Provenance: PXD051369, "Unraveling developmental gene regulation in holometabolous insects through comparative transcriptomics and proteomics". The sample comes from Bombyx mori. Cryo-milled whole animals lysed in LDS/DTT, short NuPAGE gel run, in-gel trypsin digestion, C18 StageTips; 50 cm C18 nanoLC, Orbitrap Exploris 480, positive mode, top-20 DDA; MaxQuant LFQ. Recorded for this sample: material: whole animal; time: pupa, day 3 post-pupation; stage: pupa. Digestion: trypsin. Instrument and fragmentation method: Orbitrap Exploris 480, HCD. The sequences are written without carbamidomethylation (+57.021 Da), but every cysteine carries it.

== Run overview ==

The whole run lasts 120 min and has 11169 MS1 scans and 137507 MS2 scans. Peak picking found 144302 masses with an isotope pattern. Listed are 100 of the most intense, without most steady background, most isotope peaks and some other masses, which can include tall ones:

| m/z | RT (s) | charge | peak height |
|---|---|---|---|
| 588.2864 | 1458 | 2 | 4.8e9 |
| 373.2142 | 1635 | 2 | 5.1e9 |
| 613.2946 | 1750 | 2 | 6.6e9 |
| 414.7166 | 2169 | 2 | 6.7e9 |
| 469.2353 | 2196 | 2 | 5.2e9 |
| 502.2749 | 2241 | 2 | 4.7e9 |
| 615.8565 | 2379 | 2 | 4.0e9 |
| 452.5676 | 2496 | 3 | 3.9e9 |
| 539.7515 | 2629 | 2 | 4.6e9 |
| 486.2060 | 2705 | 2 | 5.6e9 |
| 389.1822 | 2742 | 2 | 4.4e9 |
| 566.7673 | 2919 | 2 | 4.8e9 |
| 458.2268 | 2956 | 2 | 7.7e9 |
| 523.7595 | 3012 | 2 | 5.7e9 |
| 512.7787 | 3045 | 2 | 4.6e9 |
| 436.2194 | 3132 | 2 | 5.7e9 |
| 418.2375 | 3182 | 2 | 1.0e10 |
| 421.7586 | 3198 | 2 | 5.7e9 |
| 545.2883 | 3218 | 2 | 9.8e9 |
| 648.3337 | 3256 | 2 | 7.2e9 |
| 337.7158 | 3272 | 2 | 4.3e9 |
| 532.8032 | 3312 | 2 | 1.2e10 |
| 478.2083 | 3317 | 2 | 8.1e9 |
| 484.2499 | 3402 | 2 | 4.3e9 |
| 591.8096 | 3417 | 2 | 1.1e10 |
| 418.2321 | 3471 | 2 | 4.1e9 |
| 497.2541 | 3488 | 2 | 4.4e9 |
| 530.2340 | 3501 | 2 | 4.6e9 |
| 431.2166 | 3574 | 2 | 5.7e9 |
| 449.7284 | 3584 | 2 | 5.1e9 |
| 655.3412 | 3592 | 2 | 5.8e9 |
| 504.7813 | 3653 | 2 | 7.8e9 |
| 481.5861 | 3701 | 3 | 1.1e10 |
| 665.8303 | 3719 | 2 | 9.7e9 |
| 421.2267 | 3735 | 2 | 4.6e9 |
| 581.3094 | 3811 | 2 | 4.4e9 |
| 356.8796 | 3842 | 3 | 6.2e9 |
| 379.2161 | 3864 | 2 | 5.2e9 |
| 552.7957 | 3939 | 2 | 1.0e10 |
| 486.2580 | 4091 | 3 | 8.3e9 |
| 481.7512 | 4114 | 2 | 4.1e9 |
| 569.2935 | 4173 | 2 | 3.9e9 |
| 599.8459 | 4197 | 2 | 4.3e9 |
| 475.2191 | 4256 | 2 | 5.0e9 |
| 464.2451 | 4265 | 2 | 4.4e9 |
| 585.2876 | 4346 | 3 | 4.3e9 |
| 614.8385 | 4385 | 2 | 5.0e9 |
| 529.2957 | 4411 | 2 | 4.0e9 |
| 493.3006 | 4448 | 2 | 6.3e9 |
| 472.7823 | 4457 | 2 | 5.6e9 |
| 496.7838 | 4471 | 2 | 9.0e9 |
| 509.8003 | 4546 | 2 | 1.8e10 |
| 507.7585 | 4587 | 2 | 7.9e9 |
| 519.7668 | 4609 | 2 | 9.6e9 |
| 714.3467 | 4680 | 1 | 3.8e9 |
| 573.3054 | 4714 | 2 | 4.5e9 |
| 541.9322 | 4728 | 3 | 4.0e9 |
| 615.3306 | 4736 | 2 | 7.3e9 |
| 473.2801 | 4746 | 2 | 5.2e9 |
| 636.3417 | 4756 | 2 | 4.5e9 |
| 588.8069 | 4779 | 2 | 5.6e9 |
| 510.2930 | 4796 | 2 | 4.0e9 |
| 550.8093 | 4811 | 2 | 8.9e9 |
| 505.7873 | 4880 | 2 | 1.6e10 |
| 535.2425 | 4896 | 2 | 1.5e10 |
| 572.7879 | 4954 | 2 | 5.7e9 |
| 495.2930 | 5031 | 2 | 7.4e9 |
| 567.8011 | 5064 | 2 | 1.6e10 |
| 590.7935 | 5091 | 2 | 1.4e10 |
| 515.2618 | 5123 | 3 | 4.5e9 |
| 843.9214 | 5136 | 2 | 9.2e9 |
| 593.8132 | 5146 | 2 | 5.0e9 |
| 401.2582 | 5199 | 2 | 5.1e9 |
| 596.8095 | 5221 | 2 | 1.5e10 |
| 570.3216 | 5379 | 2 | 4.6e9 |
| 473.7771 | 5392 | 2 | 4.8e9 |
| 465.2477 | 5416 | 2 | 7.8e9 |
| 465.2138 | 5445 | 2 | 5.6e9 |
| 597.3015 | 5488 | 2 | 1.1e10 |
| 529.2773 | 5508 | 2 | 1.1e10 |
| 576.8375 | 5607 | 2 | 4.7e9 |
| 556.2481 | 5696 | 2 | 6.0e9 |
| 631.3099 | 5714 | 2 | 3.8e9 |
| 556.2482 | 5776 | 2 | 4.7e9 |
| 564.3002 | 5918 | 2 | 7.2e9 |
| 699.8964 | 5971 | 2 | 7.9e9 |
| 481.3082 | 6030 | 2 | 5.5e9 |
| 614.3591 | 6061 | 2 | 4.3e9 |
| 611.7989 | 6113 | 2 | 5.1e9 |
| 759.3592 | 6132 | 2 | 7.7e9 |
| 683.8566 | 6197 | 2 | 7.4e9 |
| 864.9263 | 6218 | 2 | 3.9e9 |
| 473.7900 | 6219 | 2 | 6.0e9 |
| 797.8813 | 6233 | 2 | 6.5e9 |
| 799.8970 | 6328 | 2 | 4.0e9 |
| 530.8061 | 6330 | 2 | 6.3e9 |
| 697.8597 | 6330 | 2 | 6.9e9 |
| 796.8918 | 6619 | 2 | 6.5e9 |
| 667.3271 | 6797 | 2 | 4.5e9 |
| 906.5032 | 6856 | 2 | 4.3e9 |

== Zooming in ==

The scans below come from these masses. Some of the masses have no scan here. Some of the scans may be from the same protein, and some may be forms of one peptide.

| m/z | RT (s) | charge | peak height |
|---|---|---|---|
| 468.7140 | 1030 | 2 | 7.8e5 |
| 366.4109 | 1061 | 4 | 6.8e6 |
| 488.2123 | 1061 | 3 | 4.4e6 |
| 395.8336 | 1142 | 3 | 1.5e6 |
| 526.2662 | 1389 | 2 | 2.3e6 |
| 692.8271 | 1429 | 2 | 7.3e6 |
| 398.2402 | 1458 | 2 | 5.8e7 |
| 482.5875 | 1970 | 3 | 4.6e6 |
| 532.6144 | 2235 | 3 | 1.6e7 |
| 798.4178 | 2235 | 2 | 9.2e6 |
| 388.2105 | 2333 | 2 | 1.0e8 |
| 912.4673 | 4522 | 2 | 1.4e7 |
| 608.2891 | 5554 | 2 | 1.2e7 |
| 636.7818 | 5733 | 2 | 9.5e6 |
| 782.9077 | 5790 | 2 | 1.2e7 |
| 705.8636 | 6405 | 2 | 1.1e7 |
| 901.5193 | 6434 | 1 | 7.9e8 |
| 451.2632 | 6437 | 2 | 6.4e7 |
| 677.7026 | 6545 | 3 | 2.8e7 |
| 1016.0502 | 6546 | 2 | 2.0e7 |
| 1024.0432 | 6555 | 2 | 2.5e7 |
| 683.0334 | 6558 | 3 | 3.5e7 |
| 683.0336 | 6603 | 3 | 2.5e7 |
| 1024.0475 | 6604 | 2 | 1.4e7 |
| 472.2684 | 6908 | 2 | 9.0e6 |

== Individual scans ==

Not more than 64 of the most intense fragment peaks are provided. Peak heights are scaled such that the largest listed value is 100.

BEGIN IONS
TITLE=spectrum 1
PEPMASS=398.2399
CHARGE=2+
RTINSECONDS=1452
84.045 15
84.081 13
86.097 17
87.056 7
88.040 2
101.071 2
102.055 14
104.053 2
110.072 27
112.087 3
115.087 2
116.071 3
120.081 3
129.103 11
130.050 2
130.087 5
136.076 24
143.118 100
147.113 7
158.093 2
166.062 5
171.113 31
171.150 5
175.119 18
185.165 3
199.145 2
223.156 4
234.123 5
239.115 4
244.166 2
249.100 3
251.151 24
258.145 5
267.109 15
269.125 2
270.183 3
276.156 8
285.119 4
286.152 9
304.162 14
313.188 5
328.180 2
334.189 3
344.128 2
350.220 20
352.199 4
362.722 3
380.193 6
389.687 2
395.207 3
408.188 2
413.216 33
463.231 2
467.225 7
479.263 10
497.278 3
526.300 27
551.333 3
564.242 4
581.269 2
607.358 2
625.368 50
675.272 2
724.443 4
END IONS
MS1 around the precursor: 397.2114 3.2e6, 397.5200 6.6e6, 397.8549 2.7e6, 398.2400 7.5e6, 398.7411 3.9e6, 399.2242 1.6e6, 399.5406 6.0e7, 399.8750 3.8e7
Interpreted peaks:
m/z 84.045: imm. E-H2O
m/z 84.081: imm. K-NH3
m/z 86.097: imm. L/I
m/z 102.055: imm. E
m/z 110.072: imm. H
m/z 129.103: y1-H2O
m/z 130.087: y1-NH3
m/z 143.118: a2
m/z 147.113: y1
m/z 171.113: b2
m/z 171.150: internal VV-CO
m/z 199.145: internal VV
m/z 223.156: internal LH-CO
m/z 239.115: internal HE-CO
m/z 249.100: internal HE-H2O
m/z 251.151: internal LH
m/z 258.145: y2-H2O
m/z 267.109: internal HE
m/z 270.183: b3
m/z 276.156: y2
m/z 313.188: y5^2
m/z 350.220: internal VLH
m/z 362.722: y6^2
m/z 380.193: internal LHE
m/z 395.207: y3-H2O
m/z 413.216: y3
m/z 479.263: internal VLHE
m/z 526.300: y4
m/z 607.358: y5-H2O
m/z 625.368: y5
m/z 724.443: y6
Putative peptide: AVVLHEK (99%)

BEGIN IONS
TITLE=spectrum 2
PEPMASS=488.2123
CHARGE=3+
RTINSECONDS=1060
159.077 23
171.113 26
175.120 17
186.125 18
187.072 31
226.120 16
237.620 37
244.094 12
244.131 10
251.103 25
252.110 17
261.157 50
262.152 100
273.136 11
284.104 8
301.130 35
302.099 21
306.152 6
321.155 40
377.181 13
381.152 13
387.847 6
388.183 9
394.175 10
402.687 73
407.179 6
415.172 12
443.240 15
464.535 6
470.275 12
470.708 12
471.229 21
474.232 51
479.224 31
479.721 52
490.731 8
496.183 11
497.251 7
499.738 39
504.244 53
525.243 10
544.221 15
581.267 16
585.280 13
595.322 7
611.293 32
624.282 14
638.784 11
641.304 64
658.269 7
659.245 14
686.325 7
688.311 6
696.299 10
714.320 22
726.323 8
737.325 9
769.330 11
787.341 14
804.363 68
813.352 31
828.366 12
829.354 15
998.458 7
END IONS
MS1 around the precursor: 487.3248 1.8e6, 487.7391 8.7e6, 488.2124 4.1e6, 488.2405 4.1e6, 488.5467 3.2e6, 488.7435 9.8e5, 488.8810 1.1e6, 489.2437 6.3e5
Interpreted peaks:
m/z 159.077: a2
m/z 175.120: y1
m/z 187.072: b2
m/z 237.620: y4^2
m/z 262.152: y2
m/z 302.099: b3
m/z 306.152: y5^2
m/z 377.181: y3
m/z 387.847: y10^3
m/z 388.183: internal GKSD
m/z 407.179: y7^2
m/z 464.535: y12^3
m/z 471.229: y8^2
m/z 474.232: y4
m/z 490.731: y9-H2O^2
m/z 499.738: y9^2
m/z 581.267: y10^2
m/z 611.293: y5
m/z 638.784: y11^2
m/z 696.299: y12^2
m/z 726.323: y6
m/z 737.325: b7
m/z 813.352: y7
m/z 998.458: y9
Putative peptide: ADDYGKSDHPDSR (99%)
Probably mixed in: GIYHNENK (2+), giving b2 171.113, y2 261.157, y4 504.244, b5 585.280, y5 641.304, b6 714.320, y6 804.363, b7 828.366

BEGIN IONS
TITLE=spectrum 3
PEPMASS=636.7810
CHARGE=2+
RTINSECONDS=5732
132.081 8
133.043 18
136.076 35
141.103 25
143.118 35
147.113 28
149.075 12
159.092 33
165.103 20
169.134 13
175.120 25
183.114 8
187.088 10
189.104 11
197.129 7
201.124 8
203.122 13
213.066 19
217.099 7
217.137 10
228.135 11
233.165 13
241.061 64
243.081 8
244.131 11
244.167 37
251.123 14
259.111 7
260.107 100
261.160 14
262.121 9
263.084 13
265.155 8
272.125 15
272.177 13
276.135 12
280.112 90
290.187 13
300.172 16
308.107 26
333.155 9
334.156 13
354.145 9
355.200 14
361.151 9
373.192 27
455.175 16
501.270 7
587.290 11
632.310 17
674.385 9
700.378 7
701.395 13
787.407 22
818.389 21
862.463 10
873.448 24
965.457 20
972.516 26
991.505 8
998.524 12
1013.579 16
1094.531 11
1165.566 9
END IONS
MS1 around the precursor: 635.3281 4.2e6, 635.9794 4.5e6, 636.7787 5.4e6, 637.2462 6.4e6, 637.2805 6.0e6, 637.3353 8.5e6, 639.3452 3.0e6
Interpreted peaks:
m/z 133.043: a1
m/z 147.113: y1
m/z 159.092: imm. W
m/z 244.167: y2
m/z 280.112: a2
m/z 308.107: b2
m/z 355.200: y3-H2O
m/z 455.175: b3
m/z 501.270: y4
m/z 632.310: y5
m/z 818.389: y6
m/z 965.457: y7
Putative peptide: CFFWMQEPK (99%)

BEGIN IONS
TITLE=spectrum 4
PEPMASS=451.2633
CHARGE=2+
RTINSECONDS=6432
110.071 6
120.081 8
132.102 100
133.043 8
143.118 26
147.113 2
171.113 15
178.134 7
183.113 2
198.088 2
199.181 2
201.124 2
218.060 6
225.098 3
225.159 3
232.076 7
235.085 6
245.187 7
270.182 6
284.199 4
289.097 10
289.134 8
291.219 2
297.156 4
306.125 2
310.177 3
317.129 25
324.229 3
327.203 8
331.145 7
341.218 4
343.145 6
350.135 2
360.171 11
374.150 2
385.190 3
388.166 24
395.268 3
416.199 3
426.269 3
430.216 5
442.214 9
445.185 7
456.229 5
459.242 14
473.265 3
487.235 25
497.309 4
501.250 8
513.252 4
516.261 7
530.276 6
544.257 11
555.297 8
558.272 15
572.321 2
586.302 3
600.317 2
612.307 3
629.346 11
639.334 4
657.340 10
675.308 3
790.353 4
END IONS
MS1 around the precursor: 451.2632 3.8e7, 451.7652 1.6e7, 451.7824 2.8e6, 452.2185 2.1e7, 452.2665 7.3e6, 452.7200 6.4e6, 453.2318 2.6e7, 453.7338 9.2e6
Interpreted peaks:
m/z 132.102: y1
m/z 133.043: imm. C(cam)
m/z 143.118: a2
m/z 171.113: b2
m/z 218.060: internal CG
m/z 232.076: internal AC
m/z 245.187: y2
m/z 270.182: internal GVI
m/z 284.199: y3-H2O
m/z 289.097: internal ACG
m/z 317.129: internal CGV
m/z 327.203: internal GVIG
m/z 331.145: b3
m/z 360.171: a4
m/z 388.166: b4
m/z 430.216: internal CGVI
m/z 459.242: a5
m/z 487.235: b5
m/z 572.321: a6
m/z 600.317: b6
m/z 629.346: a7
m/z 639.334: b7-H2O
m/z 657.340: b7
Putative peptide: VACGVIGIL (95%)

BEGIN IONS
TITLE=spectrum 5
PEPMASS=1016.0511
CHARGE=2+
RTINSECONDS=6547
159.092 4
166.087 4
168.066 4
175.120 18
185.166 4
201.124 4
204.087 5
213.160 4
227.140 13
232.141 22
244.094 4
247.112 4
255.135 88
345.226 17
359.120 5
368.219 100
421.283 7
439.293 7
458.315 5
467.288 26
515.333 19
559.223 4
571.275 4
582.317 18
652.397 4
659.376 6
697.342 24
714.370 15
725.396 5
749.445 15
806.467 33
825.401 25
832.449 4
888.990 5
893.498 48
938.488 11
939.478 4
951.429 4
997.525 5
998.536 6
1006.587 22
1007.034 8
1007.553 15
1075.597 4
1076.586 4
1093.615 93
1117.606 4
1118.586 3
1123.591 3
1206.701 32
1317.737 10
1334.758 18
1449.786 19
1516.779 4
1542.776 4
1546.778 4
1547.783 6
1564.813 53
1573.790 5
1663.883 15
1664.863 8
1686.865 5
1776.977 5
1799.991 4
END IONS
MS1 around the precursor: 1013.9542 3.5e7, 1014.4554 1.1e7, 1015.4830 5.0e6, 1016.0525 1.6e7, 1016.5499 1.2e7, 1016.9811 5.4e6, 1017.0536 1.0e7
Interpreted peaks:
m/z 175.120: y1
m/z 185.166: internal LV-CO
m/z 201.124: internal IS
m/z 213.160: internal LV
m/z 227.140: a2
m/z 232.141: y2
m/z 244.094: internal DQ
m/z 255.135: b2
m/z 345.226: y3
m/z 359.120: internal DDQ
m/z 368.219: b3
m/z 439.293: a4
m/z 458.315: y4
m/z 467.288: b4
m/z 515.333: y5
m/z 582.317: b5
m/z 652.397: y6
m/z 659.376: y13-NH3^2
m/z 697.342: b6
m/z 725.396: y14^2
m/z 749.445: y7
m/z 806.467: y8
m/z 825.401: b7
m/z 832.449: y16^2
m/z 888.990: y17^2
m/z 893.498: y9
m/z 938.488: b8
m/z 1006.587: y10
m/z 1075.597: y11-H2O
m/z 1076.586: y11-NH3
m/z 1093.615: y11
m/z 1206.701: y12
m/z 1317.737: y13-NH3
m/z 1334.758: y13
m/z 1449.786: y14
m/z 1516.779: b14
m/z 1547.783: y15-NH3
m/z 1564.813: y15
m/z 1573.790: b15
m/z 1663.883: y16
m/z 1686.865: b16
m/z 1776.977: y17
Putative peptide: [Delta:H(2)C(2)]-IDLVDDQISLSGPHGIIGR (90%)

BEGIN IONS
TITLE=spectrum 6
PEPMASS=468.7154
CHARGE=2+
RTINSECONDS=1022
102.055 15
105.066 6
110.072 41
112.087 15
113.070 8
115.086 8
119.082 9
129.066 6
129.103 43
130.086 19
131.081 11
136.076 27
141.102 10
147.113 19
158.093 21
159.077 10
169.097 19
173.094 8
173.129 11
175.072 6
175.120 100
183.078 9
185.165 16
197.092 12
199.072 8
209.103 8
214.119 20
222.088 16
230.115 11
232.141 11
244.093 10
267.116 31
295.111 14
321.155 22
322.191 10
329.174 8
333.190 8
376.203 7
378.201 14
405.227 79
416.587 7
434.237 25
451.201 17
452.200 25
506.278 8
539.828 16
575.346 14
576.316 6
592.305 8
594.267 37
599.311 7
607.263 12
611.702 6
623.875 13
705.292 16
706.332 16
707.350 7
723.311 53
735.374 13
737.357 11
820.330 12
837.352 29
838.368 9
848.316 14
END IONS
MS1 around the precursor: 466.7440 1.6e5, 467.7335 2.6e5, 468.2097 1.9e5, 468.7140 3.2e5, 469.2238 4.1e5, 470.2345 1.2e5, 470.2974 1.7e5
Interpreted peaks:
m/z 102.055: imm. E
m/z 112.087: imm. R-NH3
m/z 158.093: y1-NH3
m/z 175.120: y1
m/z 197.092: b2-NH3
m/z 214.119: b2
m/z 232.141: y2
m/z 333.190: y3
m/z 434.237: y4
m/z 594.267: y5
m/z 705.292: b6
m/z 723.311: y6
m/z 820.330: y7-NH3
m/z 837.352: y7
Putative peptide: VNECTTGR (99%)

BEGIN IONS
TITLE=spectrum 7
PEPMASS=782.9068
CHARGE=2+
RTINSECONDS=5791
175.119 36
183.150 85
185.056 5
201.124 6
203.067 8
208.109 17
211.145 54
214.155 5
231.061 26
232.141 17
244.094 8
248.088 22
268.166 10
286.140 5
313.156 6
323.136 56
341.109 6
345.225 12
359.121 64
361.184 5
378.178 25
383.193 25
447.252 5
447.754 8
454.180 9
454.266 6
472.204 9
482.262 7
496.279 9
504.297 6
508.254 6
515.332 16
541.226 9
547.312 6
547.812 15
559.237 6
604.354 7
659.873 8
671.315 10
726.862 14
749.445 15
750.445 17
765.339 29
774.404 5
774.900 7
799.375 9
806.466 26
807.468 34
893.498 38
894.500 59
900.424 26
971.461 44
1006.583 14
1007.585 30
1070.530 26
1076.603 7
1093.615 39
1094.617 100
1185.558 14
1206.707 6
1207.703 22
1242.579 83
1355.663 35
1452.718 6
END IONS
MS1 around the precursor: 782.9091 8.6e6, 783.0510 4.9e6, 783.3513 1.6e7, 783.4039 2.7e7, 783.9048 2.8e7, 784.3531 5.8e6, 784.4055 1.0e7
Relative to scan 5, this peptide measures about 466.29 Da lighter. Shared peaks include that scan's y3, y5, y7, y8, y9, y10, y11 and y12. Shifted by that mass: that scan's b7 to 359.121 (b3 here), b8 to 472.204 (b4 here).
Interpreted peaks:
m/z 175.119: y1
m/z 203.067: a2
m/z 231.061: b2
m/z 232.141: y2
m/z 341.109: b3-H2O
m/z 345.225: y3
m/z 359.121: b3
m/z 447.252: y9^2
m/z 472.204: b4
m/z 515.332: y5
m/z 541.226: b5-H2O
m/z 547.312: y11^2
m/z 559.237: b5
m/z 749.445: y7
m/z 774.404: prec-NH3^2
m/z 774.900: prec-NH3^2 M+1
m/z 806.466: y8
m/z 893.498: y9
m/z 1006.583: y10
m/z 1093.615: y11
m/z 1206.707: y12
Putative peptide: DDQISLSGPHGIIGR (99%)

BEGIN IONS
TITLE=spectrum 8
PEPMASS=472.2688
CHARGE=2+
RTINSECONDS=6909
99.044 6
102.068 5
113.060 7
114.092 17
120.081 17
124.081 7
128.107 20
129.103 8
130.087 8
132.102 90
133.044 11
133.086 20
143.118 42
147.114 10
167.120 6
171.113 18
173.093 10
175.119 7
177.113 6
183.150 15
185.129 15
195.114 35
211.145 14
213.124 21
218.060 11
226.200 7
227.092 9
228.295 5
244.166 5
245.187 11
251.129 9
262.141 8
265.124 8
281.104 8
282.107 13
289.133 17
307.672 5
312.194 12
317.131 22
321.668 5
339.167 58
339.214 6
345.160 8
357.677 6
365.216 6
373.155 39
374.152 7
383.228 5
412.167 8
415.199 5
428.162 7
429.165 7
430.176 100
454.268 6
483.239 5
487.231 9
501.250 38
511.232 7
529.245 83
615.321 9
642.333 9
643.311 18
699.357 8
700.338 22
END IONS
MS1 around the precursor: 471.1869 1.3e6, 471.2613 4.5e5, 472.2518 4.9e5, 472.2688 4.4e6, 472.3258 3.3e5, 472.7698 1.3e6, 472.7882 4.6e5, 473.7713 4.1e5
Against scan 4, the neutral mass is about 42.01 Da heavier. Shared peaks include scan 4's y1 and y2. Moved by the same mass: that scan's b2 to 213.124, b3 to 373.155, b4 to 430.176, b5 to 529.245, b6 to 642.333.
Interpreted peaks:
m/z 114.092: a1
m/z 132.102: y1
m/z 133.044: imm. C(cam)
m/z 143.118: internal IG-CO
m/z 171.113: internal IG
m/z 185.129: a2
m/z 195.114: b2-H2O
m/z 213.124: b2
m/z 218.060: internal CG
m/z 245.187: y2
m/z 317.131: internal CGV
m/z 345.160: a3
m/z 373.155: b3
m/z 412.167: b4-H2O
m/z 430.176: b4
m/z 501.250: a5
m/z 511.232: b5-H2O
m/z 529.245: b5
m/z 642.333: b6
m/z 699.357: b7
Putative peptide: [Acetyl]-VACGVIGIL (90%)

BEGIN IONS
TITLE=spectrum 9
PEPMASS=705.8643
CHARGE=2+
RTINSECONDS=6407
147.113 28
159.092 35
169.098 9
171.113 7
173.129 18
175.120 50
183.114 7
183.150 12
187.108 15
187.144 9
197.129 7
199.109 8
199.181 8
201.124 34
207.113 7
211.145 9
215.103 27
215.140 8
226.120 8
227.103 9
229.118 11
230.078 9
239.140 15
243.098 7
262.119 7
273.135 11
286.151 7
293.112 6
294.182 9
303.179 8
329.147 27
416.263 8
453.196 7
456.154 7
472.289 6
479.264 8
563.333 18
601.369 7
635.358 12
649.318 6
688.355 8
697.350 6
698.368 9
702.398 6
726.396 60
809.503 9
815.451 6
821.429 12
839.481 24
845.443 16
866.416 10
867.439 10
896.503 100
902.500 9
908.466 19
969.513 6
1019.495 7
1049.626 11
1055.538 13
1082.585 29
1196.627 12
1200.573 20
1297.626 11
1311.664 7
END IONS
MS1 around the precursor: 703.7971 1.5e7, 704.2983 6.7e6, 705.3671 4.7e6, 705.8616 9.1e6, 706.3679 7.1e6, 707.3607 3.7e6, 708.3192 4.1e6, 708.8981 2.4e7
Interpreted peaks:
m/z 159.092: imm. W
m/z 171.113: internal GI
m/z 175.120: y1
m/z 187.108: a2
m/z 215.103: b2
m/z 230.078: internal DN
m/z 286.151: y2-NH3
m/z 303.179: y2
m/z 329.147: b3
m/z 416.263: y3
m/z 563.333: y4
m/z 697.350: prec-NH3^2
m/z 726.396: y5
m/z 839.481: y6
m/z 896.503: y7
m/z 1082.585: y8
m/z 1196.627: y9
m/z 1311.664: y10
Putative peptide: VDNWGIYFLQR (99%)

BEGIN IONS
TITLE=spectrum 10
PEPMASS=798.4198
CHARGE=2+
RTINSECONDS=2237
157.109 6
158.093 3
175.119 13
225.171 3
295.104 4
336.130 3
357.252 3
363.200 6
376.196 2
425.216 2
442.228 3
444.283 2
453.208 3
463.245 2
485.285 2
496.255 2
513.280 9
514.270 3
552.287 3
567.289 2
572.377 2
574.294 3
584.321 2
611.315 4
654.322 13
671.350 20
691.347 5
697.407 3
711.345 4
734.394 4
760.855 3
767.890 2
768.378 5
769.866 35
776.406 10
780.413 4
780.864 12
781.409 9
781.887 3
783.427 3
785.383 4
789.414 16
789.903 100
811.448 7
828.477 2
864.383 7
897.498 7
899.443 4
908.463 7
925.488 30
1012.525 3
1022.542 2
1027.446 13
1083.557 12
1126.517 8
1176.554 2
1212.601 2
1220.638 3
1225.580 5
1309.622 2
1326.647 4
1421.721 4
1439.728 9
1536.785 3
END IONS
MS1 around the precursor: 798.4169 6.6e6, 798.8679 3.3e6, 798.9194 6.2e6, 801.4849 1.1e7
Interpreted peaks:
m/z 157.109: y1-H2O
m/z 158.093: y1-NH3
m/z 175.119: y1
m/z 376.196: y4
m/z 463.245: b8^2
m/z 485.285: a4
m/z 496.255: b4-NH3
m/z 513.280: b4
m/z 567.289: b5-NH3
m/z 574.294: y6
m/z 584.321: b5
m/z 654.322: y7-NH3
m/z 671.350: y7
m/z 697.407: b6
m/z 785.383: y8
m/z 789.414: prec-H2O^2
m/z 789.903: prec-NH3^2
m/z 811.448: b7
m/z 897.498: a8
m/z 899.443: y9
m/z 908.463: b8-NH3
m/z 925.488: b8
m/z 1012.525: y10
m/z 1022.542: b9
m/z 1083.557: y11
m/z 1212.601: y12
m/z 1220.638: b11
m/z 1309.622: y13-NH3
m/z 1326.647: y13
m/z 1421.721: b14
m/z 1439.728: y14
Putative peptide: RINEALNNPPTSGGR (99%)

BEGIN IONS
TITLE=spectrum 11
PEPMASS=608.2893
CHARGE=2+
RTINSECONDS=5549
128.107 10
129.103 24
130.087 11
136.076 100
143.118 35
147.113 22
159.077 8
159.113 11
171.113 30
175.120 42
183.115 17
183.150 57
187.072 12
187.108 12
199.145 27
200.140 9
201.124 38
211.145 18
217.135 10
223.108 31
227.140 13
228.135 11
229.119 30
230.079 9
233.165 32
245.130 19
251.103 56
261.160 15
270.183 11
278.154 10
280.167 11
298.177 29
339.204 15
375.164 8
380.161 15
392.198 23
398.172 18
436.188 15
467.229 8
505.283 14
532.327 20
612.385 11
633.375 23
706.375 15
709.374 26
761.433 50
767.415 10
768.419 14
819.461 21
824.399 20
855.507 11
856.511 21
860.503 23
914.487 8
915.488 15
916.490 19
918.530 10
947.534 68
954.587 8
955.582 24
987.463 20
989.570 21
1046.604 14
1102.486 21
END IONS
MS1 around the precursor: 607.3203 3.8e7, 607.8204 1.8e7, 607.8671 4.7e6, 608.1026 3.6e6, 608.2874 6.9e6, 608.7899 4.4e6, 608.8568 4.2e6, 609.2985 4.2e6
Interpreted peaks:
m/z 129.103: y1-H2O
m/z 130.087: y1-NH3
m/z 136.076: imm. Y
m/z 147.113: y1
m/z 201.124: a2
m/z 229.119: b2
m/z 278.154: y2
m/z 392.198: y3
m/z 505.283: y4
m/z 709.374: y6
m/z 987.463: y8
m/z 1102.486: y9
Putative peptide: IDYDGFLNMK (99%)

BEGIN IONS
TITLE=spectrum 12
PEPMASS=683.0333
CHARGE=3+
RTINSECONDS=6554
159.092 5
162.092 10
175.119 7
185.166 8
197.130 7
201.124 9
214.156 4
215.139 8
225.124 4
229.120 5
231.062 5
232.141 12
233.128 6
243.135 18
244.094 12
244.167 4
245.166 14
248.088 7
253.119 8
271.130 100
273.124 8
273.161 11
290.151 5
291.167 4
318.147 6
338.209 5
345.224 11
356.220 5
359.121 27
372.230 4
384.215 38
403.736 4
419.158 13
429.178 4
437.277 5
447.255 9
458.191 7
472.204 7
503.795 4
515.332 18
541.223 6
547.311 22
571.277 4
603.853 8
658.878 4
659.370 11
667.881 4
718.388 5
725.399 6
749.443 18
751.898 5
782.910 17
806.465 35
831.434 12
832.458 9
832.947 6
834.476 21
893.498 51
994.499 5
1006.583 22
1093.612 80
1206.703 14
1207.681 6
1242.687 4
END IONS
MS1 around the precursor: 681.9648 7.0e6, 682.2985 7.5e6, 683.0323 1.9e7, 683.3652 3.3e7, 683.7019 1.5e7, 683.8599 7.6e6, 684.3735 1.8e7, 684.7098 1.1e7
Relative to scan 5, the neutral mass is about 15.99 Da heavier. Recurring here: scan 5's y5, y7, y8, y9, y10, y11, y12 and y14^2. Moved by the same mass: scan 5's b2 to 271.130, b3 to 384.215.
Interpreted peaks:
m/z 175.119: y1
m/z 201.124: internal IS
m/z 229.120: internal DL
m/z 231.062: internal DD
m/z 232.141: y2
m/z 243.135: a2
m/z 244.094: internal DQ
m/z 253.119: b2-H2O
m/z 271.130: b2
m/z 345.224: y3
m/z 356.220: a3
m/z 359.121: internal DDQ
m/z 384.215: b3
m/z 403.736: y8^2
m/z 447.255: y9^2
m/z 458.191: internal VDDQ
m/z 472.204: internal DDQI
m/z 503.795: y10^2
m/z 515.332: y5
m/z 547.311: y11^2
m/z 603.853: y12^2
m/z 658.878: y13-H2O^2
m/z 659.370: y13-NH3^2
m/z 667.881: y13^2
m/z 725.399: y14^2
m/z 749.443: y7
m/z 782.910: y15^2
m/z 806.465: y8
m/z 893.498: y9
m/z 1006.583: y10
m/z 1093.612: y11
m/z 1206.703: y12
Putative peptide: [Acetyl]-IDLVDDQISLSGPHGIIGR (85%)

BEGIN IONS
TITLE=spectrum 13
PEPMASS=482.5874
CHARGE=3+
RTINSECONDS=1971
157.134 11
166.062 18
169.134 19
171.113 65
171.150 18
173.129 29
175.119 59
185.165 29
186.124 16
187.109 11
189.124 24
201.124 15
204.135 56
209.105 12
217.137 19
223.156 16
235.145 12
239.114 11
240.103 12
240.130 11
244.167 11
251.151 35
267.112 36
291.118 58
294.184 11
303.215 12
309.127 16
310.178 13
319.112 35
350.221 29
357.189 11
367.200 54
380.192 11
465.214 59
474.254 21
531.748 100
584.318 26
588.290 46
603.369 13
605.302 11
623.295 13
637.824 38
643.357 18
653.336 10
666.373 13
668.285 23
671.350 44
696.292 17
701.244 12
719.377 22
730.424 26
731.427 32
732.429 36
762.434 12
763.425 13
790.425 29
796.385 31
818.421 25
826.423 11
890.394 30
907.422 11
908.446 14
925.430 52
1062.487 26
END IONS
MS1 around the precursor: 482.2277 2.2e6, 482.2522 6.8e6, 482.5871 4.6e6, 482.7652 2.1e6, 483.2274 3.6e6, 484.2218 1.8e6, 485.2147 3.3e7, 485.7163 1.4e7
Interpreted peaks:
m/z 171.113: b2
m/z 186.124: y2-H2O
m/z 187.109: y2-NH3
m/z 204.135: y2
m/z 350.221: internal VLH
m/z 367.200: y3
m/z 380.192: internal LHE
m/z 531.748: y9^2
m/z 588.290: y10^2
m/z 637.824: y11^2
m/z 668.285: y6
m/z 796.385: y7
m/z 907.422: y8-H2O
m/z 925.430: y8
m/z 1062.487: y9
Putative peptide: AVVLHEKADDYGK as its M+1 isotope (99%)

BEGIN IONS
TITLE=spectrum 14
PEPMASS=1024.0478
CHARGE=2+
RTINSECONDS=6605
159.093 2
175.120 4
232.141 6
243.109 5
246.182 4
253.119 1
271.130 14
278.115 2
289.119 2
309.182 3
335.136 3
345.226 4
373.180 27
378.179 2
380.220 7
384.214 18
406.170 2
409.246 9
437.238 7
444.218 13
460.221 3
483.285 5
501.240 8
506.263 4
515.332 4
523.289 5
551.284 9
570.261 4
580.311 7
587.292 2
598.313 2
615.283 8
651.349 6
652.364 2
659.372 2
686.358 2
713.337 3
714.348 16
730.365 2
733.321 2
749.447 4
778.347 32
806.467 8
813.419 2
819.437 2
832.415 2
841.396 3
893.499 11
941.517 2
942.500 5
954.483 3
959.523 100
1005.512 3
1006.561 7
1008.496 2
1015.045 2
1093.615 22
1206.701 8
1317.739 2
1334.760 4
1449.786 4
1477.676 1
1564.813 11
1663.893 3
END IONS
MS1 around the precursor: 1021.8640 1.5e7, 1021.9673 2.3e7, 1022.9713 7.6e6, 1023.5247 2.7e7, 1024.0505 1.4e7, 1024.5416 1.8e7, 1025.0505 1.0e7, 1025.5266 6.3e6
The same neutral mass as scan 12, in a different charge state. Recurring here: that scan's y2, y3, y5, y7, y8, y9, y11 and y12.
Interpreted peaks:
m/z 175.120: y1
m/z 232.141: y2
m/z 253.119: b2-H2O
m/z 271.130: b2
m/z 345.226: y3
m/z 384.214: b3
m/z 483.285: b4
m/z 515.332: y5
m/z 598.313: b5
m/z 659.372: y13-NH3^2
m/z 713.337: b6
m/z 749.447: y7
m/z 806.467: y8
m/z 841.396: b7
m/z 893.499: y9
m/z 954.483: b8
m/z 1015.045: prec-H2O^2
m/z 1093.615: y11
m/z 1206.701: y12
m/z 1317.739: y13-NH3
m/z 1334.760: y13
m/z 1449.786: y14
m/z 1564.813: y15
m/z 1663.893: y16
Putative peptide: [Acetyl]-IDLVDDQISLSGPHGIIGR (85%)

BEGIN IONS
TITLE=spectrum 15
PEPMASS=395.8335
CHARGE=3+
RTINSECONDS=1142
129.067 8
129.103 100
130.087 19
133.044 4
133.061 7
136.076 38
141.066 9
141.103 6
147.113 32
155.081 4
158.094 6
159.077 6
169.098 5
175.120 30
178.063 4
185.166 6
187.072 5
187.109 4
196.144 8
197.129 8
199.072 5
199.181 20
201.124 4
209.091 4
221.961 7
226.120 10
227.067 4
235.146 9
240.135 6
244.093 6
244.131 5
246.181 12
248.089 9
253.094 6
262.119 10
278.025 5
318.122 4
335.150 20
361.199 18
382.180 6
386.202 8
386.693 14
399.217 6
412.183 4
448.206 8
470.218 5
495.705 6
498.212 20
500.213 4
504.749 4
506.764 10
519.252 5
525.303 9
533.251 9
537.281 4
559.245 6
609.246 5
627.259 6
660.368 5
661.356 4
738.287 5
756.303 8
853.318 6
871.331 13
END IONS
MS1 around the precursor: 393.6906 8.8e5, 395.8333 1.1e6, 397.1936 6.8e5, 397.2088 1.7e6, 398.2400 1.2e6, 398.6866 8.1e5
Interpreted peaks:
m/z 133.044: imm. C(cam)
m/z 136.076: imm. Y
m/z 158.094: y1-NH3
m/z 159.077: a2
m/z 175.120: y1
m/z 187.072: b2
m/z 318.122: y2-NH3
m/z 335.150: y2
m/z 412.183: b4-H2O
m/z 498.212: y3
m/z 500.213: y7^2
m/z 559.245: b5
m/z 609.246: y4-H2O
m/z 627.259: y4
m/z 738.287: y5-H2O
m/z 756.303: y5
m/z 853.318: y6-H2O
m/z 871.331: y6
Putative peptide: ADKDEEYCR (99%)

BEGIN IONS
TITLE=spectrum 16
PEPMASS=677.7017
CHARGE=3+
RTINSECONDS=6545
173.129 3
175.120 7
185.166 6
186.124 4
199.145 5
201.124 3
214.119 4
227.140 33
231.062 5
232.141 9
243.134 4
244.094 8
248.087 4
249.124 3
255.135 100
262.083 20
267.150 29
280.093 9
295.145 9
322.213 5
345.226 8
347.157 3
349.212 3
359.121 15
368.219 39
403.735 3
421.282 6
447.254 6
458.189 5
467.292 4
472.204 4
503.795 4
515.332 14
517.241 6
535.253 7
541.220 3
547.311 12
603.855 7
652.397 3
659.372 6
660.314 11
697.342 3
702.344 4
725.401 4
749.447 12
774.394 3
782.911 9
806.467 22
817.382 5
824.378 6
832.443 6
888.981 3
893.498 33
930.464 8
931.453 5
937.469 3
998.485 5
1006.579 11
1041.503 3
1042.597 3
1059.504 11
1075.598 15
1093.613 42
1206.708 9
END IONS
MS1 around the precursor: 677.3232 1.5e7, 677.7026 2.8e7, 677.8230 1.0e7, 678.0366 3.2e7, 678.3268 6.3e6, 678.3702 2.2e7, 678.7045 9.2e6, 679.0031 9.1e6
Same neutral mass as scan 5, in a different charge state and at about the same time. The peaks in common include that scan's y8, y9, y10, y11, y12, y14^2, y16^2 and y17^2.
Interpreted peaks:
m/z 173.129: internal IS-CO
m/z 175.120: y1
m/z 201.124: internal IS
m/z 227.140: a2
m/z 231.062: internal DD
m/z 232.141: y2
m/z 244.094: internal DQ
m/z 255.135: b2
m/z 345.226: y3
m/z 359.121: internal DDQ
m/z 368.219: b3
m/z 403.735: y8^2
m/z 447.254: y9^2
m/z 458.189: internal VDDQ
m/z 467.292: b4
m/z 472.204: internal DDQI
m/z 503.795: y10^2
m/z 515.332: y5
m/z 547.311: y11^2
m/z 603.855: y12^2
m/z 652.397: y6
m/z 659.372: y13-NH3^2
m/z 697.342: b6
m/z 725.401: y14^2
m/z 749.447: y7
m/z 774.394: y15-NH3^2
m/z 782.911: y15^2
m/z 806.467: y8
m/z 832.443: y16^2
m/z 888.981: y17^2
m/z 893.498: y9
m/z 1006.579: y10
m/z 1075.598: y11-H2O
m/z 1093.613: y11
m/z 1206.708: y12
Putative peptide: [Delta:H(2)C(2)]-IDLVDDQISLSGPHGIIGR (90%)

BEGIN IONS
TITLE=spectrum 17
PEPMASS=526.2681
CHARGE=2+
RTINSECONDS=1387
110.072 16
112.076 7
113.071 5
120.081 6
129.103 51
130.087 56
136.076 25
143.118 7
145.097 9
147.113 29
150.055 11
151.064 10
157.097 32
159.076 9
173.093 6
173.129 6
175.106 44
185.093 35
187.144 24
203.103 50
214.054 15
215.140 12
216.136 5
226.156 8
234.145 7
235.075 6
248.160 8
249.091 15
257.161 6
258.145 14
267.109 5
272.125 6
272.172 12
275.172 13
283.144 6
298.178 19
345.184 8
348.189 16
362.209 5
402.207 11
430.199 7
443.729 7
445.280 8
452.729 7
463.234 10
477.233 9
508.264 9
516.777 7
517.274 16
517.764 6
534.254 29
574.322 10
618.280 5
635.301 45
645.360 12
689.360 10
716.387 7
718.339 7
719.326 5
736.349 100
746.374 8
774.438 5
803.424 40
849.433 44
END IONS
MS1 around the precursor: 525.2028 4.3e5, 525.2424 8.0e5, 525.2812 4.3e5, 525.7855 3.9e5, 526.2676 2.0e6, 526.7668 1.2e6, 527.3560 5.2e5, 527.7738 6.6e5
Interpreted peaks:
m/z 129.103: y1-H2O
m/z 130.087: y1-NH3
m/z 147.113: y1
m/z 159.076: internal TG
m/z 175.106: a2
m/z 185.093: b2-H2O
m/z 187.144: internal TI-CO
m/z 203.103: b2
m/z 215.140: internal TI
m/z 216.136: y2-H2O
m/z 234.145: y2
m/z 298.178: b3-H2O
m/z 348.189: y3
m/z 477.233: y4
m/z 534.254: y5
m/z 618.280: y6-NH3
m/z 635.301: y6
m/z 718.339: y7-H2O
m/z 719.326: y7-NH3
m/z 736.349: y7
m/z 849.433: y8
Putative peptide: TTITTGENSK (99%)

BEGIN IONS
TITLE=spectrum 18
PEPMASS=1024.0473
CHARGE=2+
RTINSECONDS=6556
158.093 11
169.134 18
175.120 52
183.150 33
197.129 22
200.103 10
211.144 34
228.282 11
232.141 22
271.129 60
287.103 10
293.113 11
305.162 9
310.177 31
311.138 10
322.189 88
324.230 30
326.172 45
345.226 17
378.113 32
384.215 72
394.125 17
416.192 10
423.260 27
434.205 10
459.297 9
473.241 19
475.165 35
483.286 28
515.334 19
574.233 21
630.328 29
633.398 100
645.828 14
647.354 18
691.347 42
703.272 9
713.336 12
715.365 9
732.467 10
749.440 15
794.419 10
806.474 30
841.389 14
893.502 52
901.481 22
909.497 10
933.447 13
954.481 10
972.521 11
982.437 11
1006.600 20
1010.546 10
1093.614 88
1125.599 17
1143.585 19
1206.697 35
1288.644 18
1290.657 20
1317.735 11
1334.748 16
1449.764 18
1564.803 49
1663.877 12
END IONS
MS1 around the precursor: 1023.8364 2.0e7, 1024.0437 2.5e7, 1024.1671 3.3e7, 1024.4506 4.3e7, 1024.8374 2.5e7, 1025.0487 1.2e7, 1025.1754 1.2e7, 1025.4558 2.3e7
The same precursor as scan 14. Recurring here: that scan's y8, y9, y11, y12, y13, y14, y15 and y16.
Interpreted peaks:
m/z 158.093: y1-NH3
m/z 175.120: y1
m/z 232.141: y2
m/z 271.129: b2
m/z 345.226: y3
m/z 384.215: b3
m/z 483.286: b4
m/z 515.334: y5
m/z 713.336: b6
m/z 749.440: y7
m/z 806.474: y8
m/z 841.389: b7
m/z 893.502: y9
m/z 954.481: b8
m/z 1093.614: y11
m/z 1206.697: y12
m/z 1317.735: y13-NH3
m/z 1334.748: y13
m/z 1449.764: y14
m/z 1564.803: y15
m/z 1663.877: y16
Putative peptide: [Acetyl]-IDLVDDQISLSGPHGIIGR (85%)

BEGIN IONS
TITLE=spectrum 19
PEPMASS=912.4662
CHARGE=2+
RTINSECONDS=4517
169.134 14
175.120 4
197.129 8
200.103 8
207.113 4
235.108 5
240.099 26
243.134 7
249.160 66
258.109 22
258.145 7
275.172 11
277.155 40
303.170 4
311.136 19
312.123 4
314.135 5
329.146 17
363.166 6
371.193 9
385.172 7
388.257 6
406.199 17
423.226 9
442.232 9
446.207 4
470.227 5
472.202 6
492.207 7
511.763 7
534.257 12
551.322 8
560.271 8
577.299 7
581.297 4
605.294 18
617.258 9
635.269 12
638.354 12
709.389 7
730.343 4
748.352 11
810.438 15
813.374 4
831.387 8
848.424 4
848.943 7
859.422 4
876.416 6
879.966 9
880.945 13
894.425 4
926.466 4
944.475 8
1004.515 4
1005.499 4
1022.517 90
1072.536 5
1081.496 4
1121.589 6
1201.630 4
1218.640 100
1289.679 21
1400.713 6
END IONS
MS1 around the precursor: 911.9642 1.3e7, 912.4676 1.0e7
Interpreted peaks:
m/z 169.134: internal PV-CO
m/z 197.129: internal PV
m/z 200.103: internal QA
m/z 240.099: internal EQ-H2O
m/z 243.134: internal IE
m/z 249.160: a2
m/z 258.109: internal EQ
m/z 258.145: y2-NH3
m/z 275.172: y2
m/z 277.155: b2
m/z 311.136: internal EQA-H2O
m/z 314.135: internal PDT
m/z 329.146: internal EQA
m/z 371.193: internal IEQ
m/z 385.172: internal PDTA
m/z 388.257: y3
m/z 406.199: b3
m/z 442.232: internal IEQA
m/z 472.202: internal PDTAS
m/z 511.763: y9^2
m/z 534.257: b4
m/z 551.322: y4
m/z 577.299: a5
m/z 581.297: internal PVPDTA
m/z 605.294: b5
m/z 635.269: internal PDTASY
m/z 638.354: y5
m/z 709.389: y6
m/z 810.438: y7
m/z 1004.515: y9-H2O
m/z 1005.499: y9-NH3
m/z 1022.517: y9
m/z 1121.589: y10
m/z 1218.640: y11
m/z 1289.679: y12
m/z 1400.713: y13-NH3
Putative peptide: YIEQAPVPDTASYIQK as its M+1 isotope (99%)

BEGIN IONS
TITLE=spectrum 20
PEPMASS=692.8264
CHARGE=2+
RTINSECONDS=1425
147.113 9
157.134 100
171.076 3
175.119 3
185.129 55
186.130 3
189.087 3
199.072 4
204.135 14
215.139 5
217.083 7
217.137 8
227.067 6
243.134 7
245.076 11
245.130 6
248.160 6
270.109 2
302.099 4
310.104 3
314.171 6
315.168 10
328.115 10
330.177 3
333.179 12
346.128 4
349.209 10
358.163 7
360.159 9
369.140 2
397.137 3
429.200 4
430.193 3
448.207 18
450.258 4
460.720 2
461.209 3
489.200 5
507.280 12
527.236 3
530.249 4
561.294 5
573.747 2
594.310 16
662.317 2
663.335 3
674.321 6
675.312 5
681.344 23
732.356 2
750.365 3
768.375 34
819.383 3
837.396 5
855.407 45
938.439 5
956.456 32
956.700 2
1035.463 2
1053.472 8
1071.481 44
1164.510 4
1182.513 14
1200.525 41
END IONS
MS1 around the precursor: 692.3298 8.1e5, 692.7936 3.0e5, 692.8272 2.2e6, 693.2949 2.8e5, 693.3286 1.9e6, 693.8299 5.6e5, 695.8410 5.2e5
Interpreted peaks:
m/z 147.113: y1
m/z 157.134: a2
m/z 171.076: internal TS-H2O
m/z 185.129: b2
m/z 189.087: internal TS
m/z 199.072: internal DT-H2O
m/z 215.139: internal LE-CO
m/z 217.083: internal DT
m/z 227.067: internal ED-H2O
m/z 243.134: internal LE
m/z 245.076: internal ED
m/z 248.160: y2
m/z 314.171: b3
m/z 328.115: internal EDT-H2O
m/z 346.128: internal EDT
m/z 349.209: y3
m/z 358.163: internal LED
m/z 429.200: b4
m/z 450.258: y4
m/z 507.280: y5
m/z 527.236: y11-H2O^2
m/z 530.249: b5
m/z 594.310: y6
m/z 663.335: y7-H2O
m/z 681.344: y7
m/z 750.365: y8-H2O
m/z 768.375: y8
m/z 837.396: y9-H2O
m/z 855.407: y9
m/z 938.439: y10-H2O
m/z 956.456: y10
m/z 1053.472: y11-H2O
m/z 1071.481: y11
m/z 1182.513: y12-H2O
m/z 1200.525: y12
Putative peptide: ALEDTSSSSGTTTK (99%)

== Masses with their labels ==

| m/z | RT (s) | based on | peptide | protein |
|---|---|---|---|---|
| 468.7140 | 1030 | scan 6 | VNECTTGR | Proteasomal ubiquitin receptor ADRM1 homolog (A0A8R2QSL1) |
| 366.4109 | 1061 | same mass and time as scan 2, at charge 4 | ADDYGKSDHPDSR | time |
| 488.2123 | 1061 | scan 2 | ADDYGKSDHPDSR | time |
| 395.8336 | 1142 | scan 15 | ADKDEEYCR | Proteasomal ubiquitin receptor ADRM1 homolog (A0A8R2QSL1) |
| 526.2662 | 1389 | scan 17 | TTITTGENSK | ER membrane protein complex subunit 10 (A0A8R2AN93) |
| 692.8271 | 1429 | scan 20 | ALEDTSSSSGTTTK | Proteasomal ubiquitin receptor ADRM1 homolog (A0A8R2QSL1) |
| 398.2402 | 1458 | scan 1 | AVVLHEK | time |
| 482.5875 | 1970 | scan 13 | AVVLHEKADDYGK as its M+1 isotope | time |
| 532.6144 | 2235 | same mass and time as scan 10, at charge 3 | RINEALNNPPTSGGR | Proteasomal ubiquitin receptor ADRM1 homolog (A0A8R2QSL1) |
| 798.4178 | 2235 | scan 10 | RINEALNNPPTSGGR | Proteasomal ubiquitin receptor ADRM1 homolog (A0A8R2QSL1) |
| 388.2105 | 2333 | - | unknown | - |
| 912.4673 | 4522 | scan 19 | YIEQAPVPDTASYIQK as its M+1 isotope | ER membrane protein complex subunit 10 (A0A8R2AN93) |
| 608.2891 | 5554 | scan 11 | IDYDGFLNMK | ER membrane protein complex subunit 10 (A0A8R2AN93) |
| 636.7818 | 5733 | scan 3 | CFFWMQEPK | Proteasomal ubiquitin receptor ADRM1 homolog (A0A8R2QSL1) |
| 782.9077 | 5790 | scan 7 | DDQISLSGPHGIIGR | time |
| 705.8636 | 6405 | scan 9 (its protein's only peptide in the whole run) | VDNWGIYFLQR | Centrosome-associated zinc finger protein CP190 (A0A8R2GBC1) (rests on one peptide) |
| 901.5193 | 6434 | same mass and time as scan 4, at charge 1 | VACGVIGIL | time |
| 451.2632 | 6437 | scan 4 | VACGVIGIL | time |
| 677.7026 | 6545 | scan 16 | [Delta:H(2)C(2)]-IDLVDDQISLSGPHGIIGR | time |
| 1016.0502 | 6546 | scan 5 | [Delta:H(2)C(2)]-IDLVDDQISLSGPHGIIGR | time |
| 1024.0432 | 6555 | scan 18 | [Acetyl]-IDLVDDQISLSGPHGIIGR | time |
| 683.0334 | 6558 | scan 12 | [Acetyl]-IDLVDDQISLSGPHGIIGR | time |
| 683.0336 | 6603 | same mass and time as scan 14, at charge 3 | [Acetyl]-IDLVDDQISLSGPHGIIGR | time |
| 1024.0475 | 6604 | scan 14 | [Acetyl]-IDLVDDQISLSGPHGIIGR | time |
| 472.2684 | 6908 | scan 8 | [Acetyl]-VACGVIGIL | time |

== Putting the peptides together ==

- Scans 1, 2, 4, 5, 7, 8, 12, 13, 14, 16 and 18: 6 peptides of Superoxide dismutase [Cu-Zn] (time, Q08J22). These scans cover residues 117-155 and 164-172 of its 172 residues.
- Scans 3, 6, 10, 15 and 20: 5 peptides of Proteasomal ubiquitin receptor ADRM1 homolog (A0A8R2QSL1). These scans cover residues 84-91, 104-136 and 380-393 of its 419 residues.
- Scans 11, 17 and 19: 3 peptides of ER membrane protein complex subunit 10 (A0A8R2AN93). These scans cover residues 22-31, 88-97 and 160-175 of its 225 residues.